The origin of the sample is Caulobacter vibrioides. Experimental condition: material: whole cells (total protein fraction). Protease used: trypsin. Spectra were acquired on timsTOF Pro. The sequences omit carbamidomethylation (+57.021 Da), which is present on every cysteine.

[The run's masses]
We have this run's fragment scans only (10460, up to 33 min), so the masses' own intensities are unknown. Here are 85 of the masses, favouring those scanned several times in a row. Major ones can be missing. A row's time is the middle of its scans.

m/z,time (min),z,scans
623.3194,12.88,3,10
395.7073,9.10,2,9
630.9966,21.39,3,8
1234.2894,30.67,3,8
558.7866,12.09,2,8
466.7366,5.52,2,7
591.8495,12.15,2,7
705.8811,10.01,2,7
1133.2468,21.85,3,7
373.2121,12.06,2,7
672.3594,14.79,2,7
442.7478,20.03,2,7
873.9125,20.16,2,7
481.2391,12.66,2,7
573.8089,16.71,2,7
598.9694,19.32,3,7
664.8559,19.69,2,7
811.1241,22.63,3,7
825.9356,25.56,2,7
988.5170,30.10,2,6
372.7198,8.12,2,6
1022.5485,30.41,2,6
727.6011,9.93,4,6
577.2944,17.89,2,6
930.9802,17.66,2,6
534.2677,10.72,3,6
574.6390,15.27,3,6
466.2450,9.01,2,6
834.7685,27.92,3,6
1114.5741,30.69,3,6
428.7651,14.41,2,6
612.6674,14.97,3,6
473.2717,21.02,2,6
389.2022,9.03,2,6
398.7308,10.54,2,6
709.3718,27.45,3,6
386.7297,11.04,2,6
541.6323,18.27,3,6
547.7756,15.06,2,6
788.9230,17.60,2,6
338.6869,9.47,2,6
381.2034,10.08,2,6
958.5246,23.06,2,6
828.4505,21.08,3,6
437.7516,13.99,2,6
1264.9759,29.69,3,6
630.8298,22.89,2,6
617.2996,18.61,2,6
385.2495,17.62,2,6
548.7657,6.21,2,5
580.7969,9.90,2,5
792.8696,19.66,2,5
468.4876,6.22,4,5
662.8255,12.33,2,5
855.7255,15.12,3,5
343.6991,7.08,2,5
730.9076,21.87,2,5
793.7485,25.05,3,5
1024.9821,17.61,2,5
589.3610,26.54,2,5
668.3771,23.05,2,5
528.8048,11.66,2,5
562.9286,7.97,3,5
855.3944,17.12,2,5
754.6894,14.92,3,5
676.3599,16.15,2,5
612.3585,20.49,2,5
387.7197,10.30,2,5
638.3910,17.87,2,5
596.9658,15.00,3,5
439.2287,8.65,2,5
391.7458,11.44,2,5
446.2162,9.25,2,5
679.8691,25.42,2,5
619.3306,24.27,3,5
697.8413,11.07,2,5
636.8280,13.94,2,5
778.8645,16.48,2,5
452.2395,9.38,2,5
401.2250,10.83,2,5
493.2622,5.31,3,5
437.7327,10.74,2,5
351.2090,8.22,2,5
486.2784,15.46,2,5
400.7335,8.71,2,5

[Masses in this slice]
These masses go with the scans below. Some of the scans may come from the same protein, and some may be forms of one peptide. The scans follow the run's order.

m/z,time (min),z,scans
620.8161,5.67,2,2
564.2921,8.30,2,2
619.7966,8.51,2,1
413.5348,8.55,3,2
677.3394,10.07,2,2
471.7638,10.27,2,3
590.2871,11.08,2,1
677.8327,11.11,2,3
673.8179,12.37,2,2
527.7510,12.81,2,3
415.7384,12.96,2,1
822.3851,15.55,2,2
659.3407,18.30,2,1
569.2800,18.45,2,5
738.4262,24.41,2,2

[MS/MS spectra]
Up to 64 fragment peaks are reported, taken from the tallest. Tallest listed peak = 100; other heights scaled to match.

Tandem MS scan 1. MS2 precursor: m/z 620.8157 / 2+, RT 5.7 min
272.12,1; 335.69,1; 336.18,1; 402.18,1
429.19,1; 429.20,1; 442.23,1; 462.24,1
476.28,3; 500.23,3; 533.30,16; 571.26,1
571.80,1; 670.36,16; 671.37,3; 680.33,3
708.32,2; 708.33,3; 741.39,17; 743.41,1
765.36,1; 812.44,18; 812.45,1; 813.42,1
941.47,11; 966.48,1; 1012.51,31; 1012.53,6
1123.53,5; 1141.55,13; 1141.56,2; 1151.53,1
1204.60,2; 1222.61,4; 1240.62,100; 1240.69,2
Match: unidentified

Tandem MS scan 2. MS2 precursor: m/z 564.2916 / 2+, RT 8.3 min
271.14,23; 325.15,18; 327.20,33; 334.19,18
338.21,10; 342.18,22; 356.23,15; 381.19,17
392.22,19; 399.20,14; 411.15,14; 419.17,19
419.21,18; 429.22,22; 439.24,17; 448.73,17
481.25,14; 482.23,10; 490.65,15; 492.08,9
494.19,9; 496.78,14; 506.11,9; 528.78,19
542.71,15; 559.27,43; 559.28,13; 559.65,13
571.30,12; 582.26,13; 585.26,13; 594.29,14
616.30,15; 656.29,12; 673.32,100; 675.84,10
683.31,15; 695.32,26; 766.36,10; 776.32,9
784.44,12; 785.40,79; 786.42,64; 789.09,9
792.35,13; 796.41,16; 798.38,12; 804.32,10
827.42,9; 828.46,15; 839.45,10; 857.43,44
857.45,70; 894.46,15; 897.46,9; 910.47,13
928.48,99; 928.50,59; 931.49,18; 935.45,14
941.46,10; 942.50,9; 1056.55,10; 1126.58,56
Match: not identified

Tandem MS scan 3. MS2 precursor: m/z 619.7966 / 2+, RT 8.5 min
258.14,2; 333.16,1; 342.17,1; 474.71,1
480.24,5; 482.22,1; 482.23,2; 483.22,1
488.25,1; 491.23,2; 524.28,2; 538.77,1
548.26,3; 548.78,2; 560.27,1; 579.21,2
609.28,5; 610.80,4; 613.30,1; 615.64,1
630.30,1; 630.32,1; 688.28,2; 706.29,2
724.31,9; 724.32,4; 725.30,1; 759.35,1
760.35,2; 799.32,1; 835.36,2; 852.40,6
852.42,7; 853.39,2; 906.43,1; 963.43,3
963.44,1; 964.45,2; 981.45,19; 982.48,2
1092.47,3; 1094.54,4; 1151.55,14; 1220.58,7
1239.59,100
Match: SGIEKDEFGEK - 99%
Protein: OmpA-related protein (CC_0925, Q9A9P9)
Peak annotations:
480.24 → y4
609.28 → y5
724.32 → y6
852.42 → y7
981.45 → y8
491.23 → y8 2+
1094.54 → y9
1151.55 → y10
630.32 → b6
759.35 → b7
906.43 → b8
963.44 → b9
482.22 → b9 2+
1092.47 → b10
538.77 → y9-H2O 2+
610.80 → parent-H2O 2+

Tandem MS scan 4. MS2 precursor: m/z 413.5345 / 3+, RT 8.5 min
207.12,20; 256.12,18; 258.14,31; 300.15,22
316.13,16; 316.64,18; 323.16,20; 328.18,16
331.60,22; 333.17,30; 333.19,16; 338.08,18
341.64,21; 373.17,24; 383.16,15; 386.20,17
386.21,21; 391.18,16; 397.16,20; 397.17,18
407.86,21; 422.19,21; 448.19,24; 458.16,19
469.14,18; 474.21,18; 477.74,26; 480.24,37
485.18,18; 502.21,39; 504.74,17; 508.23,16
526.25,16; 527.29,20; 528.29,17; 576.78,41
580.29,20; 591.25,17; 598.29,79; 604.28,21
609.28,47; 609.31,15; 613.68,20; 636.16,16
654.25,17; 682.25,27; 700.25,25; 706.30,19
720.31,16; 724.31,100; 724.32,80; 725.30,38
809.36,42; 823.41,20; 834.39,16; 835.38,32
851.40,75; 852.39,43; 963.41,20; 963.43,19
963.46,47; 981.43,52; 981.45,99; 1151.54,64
Same neutral mass as scan 3, at another charge and at about the same time. Recurring here: scan 3's b9, y4, y5, y6, y8 and y10.
Match: SGIEKDEFGEK - 99%
Protein: OmpA-related protein (CC_0925, Q9A9P9)
Peak annotations:
333.17 → y3
480.24 → y4
609.28 → y5
724.31 → y6
852.39 → y7
981.45 → y8
1151.54 → y10
258.14 → b3
963.43 → b9
706.30 → y6-H2O
834.39 → y7-H2O
835.38 → y7-NH3
407.86 → parent-NH3 3+
373.17 → int EKD
502.21 → int EKDE

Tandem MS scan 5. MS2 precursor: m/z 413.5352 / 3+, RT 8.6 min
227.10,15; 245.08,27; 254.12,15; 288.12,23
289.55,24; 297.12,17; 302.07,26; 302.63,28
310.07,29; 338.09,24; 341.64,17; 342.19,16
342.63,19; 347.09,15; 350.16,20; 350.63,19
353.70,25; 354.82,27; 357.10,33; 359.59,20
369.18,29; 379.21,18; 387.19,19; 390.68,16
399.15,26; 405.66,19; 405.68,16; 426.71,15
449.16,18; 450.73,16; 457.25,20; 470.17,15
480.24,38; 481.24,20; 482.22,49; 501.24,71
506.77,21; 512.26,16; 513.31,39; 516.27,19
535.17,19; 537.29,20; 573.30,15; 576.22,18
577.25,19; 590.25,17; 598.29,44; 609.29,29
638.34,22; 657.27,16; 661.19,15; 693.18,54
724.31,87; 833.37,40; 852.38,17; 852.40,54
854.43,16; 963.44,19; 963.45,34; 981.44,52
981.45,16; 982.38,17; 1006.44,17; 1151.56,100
The same precursor as scan 4 and at about the same time. The peaks in common include scan 4's b9, y4, y5, y6, y7, y8 and y10.
Match: SGIEKDEFGEK - 99%
Protein: OmpA-related protein (CC_0925, Q9A9P9)
Peak annotations:
480.24 → y4
609.29 → y5
724.31 → y6
852.40 → y7
426.71 → y7 2+
981.45 → y8
1151.56 → y10
387.19 → b4
963.44 → b9
449.16 → int DEFG

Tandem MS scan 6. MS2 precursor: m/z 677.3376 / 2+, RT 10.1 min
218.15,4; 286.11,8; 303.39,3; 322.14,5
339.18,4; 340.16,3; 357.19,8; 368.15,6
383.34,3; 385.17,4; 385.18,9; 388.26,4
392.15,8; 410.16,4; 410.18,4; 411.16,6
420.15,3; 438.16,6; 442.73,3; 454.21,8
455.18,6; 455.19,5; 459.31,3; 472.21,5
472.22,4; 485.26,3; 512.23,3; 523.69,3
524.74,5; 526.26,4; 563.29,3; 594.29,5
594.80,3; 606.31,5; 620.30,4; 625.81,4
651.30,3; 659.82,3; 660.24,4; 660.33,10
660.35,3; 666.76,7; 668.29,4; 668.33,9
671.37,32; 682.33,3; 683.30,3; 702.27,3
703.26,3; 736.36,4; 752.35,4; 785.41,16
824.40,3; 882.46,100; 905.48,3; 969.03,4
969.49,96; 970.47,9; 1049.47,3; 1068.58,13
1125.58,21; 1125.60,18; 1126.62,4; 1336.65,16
Match: NNGVSPNPDAVAAK - 99%
Protein: OmpA-related protein (CC_0925, Q9A9P9)
Peak annotations:
218.15 → y2
388.26 → y4
671.37 → y7
785.41 → y8
882.46 → y9
969.49 → y10
485.26 → y10 2+
1068.58 → y11
1125.60 → y12
286.11 → b3
385.18 → b4
472.22 → b5
683.30 → b7
368.15 → b4-NH3
454.21 → b5-H2O
455.19 → b5-NH3
357.19 → a4
668.33 → parent-H2O 2+
594.29 → int PNPDAV

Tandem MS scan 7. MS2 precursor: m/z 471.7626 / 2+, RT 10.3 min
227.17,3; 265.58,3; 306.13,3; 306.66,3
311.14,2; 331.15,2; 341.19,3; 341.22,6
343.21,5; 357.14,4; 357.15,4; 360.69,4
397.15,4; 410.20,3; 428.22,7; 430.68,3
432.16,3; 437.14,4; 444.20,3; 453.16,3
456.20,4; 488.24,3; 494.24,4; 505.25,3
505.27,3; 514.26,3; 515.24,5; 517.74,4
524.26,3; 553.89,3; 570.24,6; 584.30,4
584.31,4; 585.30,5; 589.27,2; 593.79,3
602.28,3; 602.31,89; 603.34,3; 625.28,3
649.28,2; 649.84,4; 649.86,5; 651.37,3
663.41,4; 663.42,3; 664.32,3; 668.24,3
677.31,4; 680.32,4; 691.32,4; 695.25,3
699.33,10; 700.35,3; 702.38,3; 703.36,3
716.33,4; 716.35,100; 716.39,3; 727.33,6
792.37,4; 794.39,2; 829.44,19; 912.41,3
Match: IINPGSDVK - 95%
Protein: OmpA-related protein (CC_0925, Q9A9P9)
Peak annotations:
505.27 → y5
602.31 → y6
716.35 → y7
829.44 → y8
227.17 → b2
341.22 → b3
488.24 → y5-NH3
584.31 → y6-H2O
585.30 → y6-NH3
699.33 → y7-NH3
680.32 → b7-NH3
357.14 → int PGSD

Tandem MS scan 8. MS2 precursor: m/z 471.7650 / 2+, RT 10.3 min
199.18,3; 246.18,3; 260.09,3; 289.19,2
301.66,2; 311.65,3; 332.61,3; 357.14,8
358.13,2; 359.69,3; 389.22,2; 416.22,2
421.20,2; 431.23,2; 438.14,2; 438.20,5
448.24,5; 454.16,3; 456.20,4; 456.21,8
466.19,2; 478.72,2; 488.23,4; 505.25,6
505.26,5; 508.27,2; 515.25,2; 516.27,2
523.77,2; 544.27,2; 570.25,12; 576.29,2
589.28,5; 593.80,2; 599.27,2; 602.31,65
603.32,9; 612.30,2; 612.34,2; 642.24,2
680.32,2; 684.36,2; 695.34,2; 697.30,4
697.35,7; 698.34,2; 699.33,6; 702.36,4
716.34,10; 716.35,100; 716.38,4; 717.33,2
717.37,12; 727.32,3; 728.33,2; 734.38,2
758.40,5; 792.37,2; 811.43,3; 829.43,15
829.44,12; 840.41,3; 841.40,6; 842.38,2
Same precursor as scan 7 and at about the same time. Recurring here: scan 7's y5, y6, y7 and y8.
Match: IINPGSDVK - 99%
Protein: OmpA-related protein (CC_0925, Q9A9P9)
Peak annotations:
246.18 → y2
448.24 → y4
505.26 → y5
602.31 → y6
301.66 → y6 2+
716.35 → y7
829.44 → y8
697.35 → b7
488.23 → y5-NH3
698.34 → y7-H2O
699.33 → y7-NH3
811.43 → y8-H2O
680.32 → b7-NH3
199.18 → a2
260.09 → int GSD
357.14 → int PGSD
456.21 → int PGSDV

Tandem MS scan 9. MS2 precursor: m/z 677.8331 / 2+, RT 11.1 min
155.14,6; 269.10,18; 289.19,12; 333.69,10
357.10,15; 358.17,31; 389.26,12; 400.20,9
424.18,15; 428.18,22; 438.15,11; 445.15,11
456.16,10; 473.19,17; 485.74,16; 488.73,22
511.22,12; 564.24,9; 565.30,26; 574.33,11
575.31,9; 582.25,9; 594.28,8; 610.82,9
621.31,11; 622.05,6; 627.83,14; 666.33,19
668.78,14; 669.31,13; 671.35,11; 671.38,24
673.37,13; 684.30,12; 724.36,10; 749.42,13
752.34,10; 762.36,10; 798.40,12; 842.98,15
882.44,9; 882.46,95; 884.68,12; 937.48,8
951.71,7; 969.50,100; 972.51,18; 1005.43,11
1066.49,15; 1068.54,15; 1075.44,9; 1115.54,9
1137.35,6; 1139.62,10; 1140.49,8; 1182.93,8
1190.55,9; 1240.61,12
Match: NN[Deamidated]GVSPNPDAVAAK - 40%; alternatively something unlisted - 60%
Protein: OmpA-related protein (CC_0925, Q9A9P9), if the peptide is right
Peak annotations:
289.19 → y3
574.33 → y6
671.38 → y7
882.46 → y9
969.50 → y10
1240.61 → y13
473.19 → b5
684.30 → b7
1066.49 → b11
456.16 → b5-NH3
1190.55 → b13-H2O
669.31 → parent-NH3 2+

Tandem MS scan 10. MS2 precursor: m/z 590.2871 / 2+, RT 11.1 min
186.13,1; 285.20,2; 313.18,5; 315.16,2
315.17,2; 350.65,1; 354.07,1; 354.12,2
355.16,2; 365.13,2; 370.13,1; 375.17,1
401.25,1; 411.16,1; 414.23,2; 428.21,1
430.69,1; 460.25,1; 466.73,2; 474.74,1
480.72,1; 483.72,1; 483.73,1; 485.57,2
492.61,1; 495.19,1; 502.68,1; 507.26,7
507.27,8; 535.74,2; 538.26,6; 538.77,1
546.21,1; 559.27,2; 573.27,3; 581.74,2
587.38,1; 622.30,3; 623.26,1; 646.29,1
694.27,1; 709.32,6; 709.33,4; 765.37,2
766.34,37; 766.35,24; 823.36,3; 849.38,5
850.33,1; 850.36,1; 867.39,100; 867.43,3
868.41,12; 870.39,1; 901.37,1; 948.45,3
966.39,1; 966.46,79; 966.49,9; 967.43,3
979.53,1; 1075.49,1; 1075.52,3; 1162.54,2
Match: NVVTGSDGQFR - 99%
Protein: OmpA-related protein (CC_0925, Q9A9P9)
Peak annotations:
507.27 → y4
622.30 → y5
709.33 → y6
355.16 → y6 2+
766.35 → y7
867.39 → y8
966.46 → y9
483.73 → y9 2+
313.18 → b3
414.23 → b4
375.17 → y7-NH3 2+
849.38 → y8-H2O
850.36 → y8-NH3
948.45 → y9-H2O
474.74 → y9-H2O 2+
186.13 → a2

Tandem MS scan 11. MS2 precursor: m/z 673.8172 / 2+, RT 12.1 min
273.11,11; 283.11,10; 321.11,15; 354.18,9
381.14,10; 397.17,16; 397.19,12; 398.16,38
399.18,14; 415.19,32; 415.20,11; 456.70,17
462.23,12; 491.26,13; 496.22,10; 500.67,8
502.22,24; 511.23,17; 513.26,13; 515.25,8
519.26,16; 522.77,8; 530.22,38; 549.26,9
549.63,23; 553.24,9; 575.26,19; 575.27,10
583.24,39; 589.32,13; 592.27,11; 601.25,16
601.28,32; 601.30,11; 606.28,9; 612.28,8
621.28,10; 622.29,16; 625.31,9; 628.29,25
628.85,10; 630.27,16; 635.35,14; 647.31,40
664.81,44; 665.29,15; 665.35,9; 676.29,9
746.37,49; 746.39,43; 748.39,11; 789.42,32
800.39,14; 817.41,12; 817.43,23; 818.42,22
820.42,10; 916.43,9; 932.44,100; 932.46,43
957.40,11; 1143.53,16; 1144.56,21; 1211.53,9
Match: KDQFQVADPNGQ - 99%
Protein: OmpA-related protein (CC_0925, Q9A9P9)
Peak annotations:
415.20 → y4
530.22 → y5
601.25 → y6
519.26 → b4
647.31 → b5
746.39 → b6
817.43 → b7
932.44 → b8
515.25 → b9 2+
1143.53 → b10
398.16 → y4-NH3
583.24 → y6-H2O
354.18 → b3-H2O
502.22 → b4-NH3
800.39 → b7-NH3
592.27 → b11-NH3 2+
491.26 → a4
789.42 → a7
664.81 → parent-H2O 2+

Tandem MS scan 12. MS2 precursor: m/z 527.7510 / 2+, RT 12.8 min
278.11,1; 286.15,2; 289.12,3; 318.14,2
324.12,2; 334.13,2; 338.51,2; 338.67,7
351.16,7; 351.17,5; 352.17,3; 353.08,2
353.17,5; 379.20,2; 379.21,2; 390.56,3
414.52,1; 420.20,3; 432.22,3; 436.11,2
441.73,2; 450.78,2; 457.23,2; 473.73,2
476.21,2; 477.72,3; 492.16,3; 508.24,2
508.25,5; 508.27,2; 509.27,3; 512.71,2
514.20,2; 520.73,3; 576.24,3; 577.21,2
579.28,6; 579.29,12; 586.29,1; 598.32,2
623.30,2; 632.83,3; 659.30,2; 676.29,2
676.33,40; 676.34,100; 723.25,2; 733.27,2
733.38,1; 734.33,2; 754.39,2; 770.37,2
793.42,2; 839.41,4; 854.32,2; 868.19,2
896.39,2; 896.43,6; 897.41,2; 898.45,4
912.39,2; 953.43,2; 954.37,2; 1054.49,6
Match: TGGYPAEFGR - 99%
Protein: OmpA-related protein (CC_0925, Q9A9P9)
Peak annotations:
379.21 → y3
508.25 → y4
579.29 → y5
676.34 → y6
338.67 → y6 2+
839.41 → y7
420.20 → y7 2+
896.43 → y8
953.43 → y9
476.21 → b5
676.29 → b7
1054.49 → parent
278.11 → int GGY
318.14 → int GYP

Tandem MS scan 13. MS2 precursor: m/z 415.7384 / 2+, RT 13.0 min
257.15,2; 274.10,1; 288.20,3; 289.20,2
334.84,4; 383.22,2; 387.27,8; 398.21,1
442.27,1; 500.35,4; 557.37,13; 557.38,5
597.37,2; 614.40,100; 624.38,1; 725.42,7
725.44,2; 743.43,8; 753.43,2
Match: SEGGLVLR - 99%
Protein: OmpA-related protein (CC_0925, Q9A9P9)
Peak annotations:
288.20 → y2
387.27 → y3
500.35 → y4
557.37 → y5
614.40 → y6
743.43 → y7
274.10 → b3
597.37 → y6-NH3
725.42 → y7-H2O

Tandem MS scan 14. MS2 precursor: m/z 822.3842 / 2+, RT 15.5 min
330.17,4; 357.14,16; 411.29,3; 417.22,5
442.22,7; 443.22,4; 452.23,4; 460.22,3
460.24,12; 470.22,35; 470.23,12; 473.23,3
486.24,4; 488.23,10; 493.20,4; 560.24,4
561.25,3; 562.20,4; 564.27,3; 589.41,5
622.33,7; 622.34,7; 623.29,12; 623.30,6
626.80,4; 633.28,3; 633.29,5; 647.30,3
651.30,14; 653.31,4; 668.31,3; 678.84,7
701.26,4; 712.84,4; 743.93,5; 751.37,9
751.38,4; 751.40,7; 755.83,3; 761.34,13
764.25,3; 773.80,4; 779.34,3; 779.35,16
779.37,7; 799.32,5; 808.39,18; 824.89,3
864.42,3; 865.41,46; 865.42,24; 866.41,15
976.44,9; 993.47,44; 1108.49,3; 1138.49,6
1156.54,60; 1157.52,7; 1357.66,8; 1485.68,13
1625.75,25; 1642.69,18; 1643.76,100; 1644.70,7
Match: SAESLYQGGENYVAR - 99%
Protein: OmpA-related protein (CC_0925, Q9A9P9)
Peak annotations:
622.33 → y5
751.37 → y6
808.39 → y7
865.41 → y8
993.47 → y9
1156.54 → y10
678.84 → y12 2+
1485.68 → y13
488.23 → b5
651.30 → b6
779.35 → b7
976.44 → y9-NH3
626.80 → y11-NH3 2+
357.14 → b4-H2O
470.22 → b5-H2O
633.29 → b6-H2O
761.34 → b7-H2O
460.24 → a5
623.30 → a6
1643.76 → parent

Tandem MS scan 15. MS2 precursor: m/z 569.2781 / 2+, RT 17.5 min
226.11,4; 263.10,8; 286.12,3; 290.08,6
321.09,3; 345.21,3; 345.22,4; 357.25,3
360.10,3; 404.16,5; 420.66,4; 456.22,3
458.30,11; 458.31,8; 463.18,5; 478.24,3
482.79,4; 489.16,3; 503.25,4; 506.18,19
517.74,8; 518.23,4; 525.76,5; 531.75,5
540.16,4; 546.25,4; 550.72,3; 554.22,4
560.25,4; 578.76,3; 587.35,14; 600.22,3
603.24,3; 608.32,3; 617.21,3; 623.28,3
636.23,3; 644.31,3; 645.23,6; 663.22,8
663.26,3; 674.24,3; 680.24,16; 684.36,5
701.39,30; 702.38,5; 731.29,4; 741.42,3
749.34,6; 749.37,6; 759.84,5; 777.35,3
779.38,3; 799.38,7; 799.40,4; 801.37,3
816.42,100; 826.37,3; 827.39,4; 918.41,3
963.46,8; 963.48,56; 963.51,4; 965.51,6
Match: SSFDNEIGLR - 99%
Protein: OmpA-related protein (CC_0925, Q9A9P9)
Peak annotations:
345.22 → y3
458.31 → y4
587.35 → y5
701.39 → y6
816.42 → y7
963.48 → y8
525.76 → y9 2+
680.24 → b6
963.46 → b9
684.36 → y6-NH3
799.40 → y7-NH3
663.22 → b6-NH3
263.10 → int FD
506.18 → int FDNE

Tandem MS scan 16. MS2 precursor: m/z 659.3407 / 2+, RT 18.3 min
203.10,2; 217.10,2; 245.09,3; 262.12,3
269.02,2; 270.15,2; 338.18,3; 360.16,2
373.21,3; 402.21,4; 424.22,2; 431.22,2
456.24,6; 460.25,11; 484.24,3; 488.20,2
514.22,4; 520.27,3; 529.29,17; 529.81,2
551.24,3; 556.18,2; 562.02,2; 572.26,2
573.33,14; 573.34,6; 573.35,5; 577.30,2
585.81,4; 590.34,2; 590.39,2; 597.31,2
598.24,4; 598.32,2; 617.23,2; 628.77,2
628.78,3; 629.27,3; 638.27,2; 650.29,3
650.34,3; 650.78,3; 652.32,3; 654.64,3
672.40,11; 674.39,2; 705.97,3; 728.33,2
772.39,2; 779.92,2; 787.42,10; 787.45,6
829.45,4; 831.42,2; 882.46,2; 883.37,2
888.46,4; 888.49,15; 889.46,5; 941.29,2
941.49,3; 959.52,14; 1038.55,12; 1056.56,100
Match: FNPATDVISPTR - 99%
Protein: OmpA-related protein (CC_0925, Q9A9P9)
Peak annotations:
373.21 → y3
460.25 → y4
573.34 → y5
672.40 → y6
787.42 → y7
888.49 → y8
959.52 → y9
1056.56 → y10
585.81 → y11 2+
262.12 → b2
941.49 → y9-H2O
1038.55 → y10-H2O
520.27 → y10-NH3 2+
577.30 → y11-NH3 2+
245.09 → b2-NH3
728.33 → b7-NH3
650.34 → parent-H2O 2+
270.15 → int PAT
484.24 → int PATDV

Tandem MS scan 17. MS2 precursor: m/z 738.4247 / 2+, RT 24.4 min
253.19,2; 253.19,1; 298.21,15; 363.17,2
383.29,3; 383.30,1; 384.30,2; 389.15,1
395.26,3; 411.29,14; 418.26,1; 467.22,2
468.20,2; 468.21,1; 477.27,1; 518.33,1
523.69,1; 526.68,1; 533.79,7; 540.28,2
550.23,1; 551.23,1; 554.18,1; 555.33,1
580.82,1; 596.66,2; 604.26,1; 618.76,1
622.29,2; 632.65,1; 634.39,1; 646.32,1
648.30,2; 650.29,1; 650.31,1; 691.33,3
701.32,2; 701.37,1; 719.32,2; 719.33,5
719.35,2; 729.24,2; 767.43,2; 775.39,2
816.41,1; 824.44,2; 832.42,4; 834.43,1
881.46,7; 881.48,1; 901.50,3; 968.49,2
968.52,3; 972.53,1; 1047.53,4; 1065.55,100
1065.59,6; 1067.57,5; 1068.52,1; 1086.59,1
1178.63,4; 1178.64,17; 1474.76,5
Match: IALIPSGGYSVAISK - 90%
Protein: OmpA-related protein (CC_0925, Q9A9P9)
Peak annotations:
767.43 → y7
824.44 → y8
881.48 → y9
968.49 → y10
1065.55 → y11
1178.64 → y12
298.21 → b3
411.29 → b4
1047.53 → y11-H2O
580.82 → y12-H2O 2+
634.39 → b7-H2O
383.30 → a4
395.26 → int ALIP

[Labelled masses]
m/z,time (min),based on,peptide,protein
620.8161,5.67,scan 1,unknown,-
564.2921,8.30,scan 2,unknown,-
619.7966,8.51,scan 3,SGIEKDEFGEK,OmpA-related protein (Q9A9P9)
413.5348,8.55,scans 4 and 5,SGIEKDEFGEK,OmpA-related protein (Q9A9P9)
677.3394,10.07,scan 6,NNGVSPNPDAVAAK,OmpA-related protein (Q9A9P9)
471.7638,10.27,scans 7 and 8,IINPGSDVK,OmpA-related protein (Q9A9P9)
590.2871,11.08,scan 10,NVVTGSDGQFR,OmpA-related protein (Q9A9P9)
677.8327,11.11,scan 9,NN[Deamidated]GVSPNPDAVAAK (only a guess),"OmpA-related protein (Q9A9P9), if the peptide is right"
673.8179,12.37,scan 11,KDQFQVADPNGQ,OmpA-related protein (Q9A9P9)
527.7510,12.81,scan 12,TGGYPAEFGR,OmpA-related protein (Q9A9P9)
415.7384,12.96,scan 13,SEGGLVLR,OmpA-related protein (Q9A9P9)
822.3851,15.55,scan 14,SAESLYQGGENYVAR,OmpA-related protein (Q9A9P9)
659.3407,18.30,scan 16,FNPATDVISPTR,OmpA-related protein (Q9A9P9)
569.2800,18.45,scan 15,SSFDNEIGLR,OmpA-related protein (Q9A9P9)
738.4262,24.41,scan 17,IALIPSGGYSVAISK,OmpA-related protein (Q9A9P9)

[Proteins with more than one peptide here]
- Scans 3, 4, 5, 6, 7, 8, 10, 11, 12, 13, 14, 15, 16 and 17: 11 peptides of OmpA-related protein (CC_0925, Q9A9P9). These scans cover residues 80-105, 246-255, 384-395, 397-411, 574-585, 588-597, 696-709, 786-794, 998-1005 and 1016-1026 of its 1055 residues. Scan 9 may belong here too.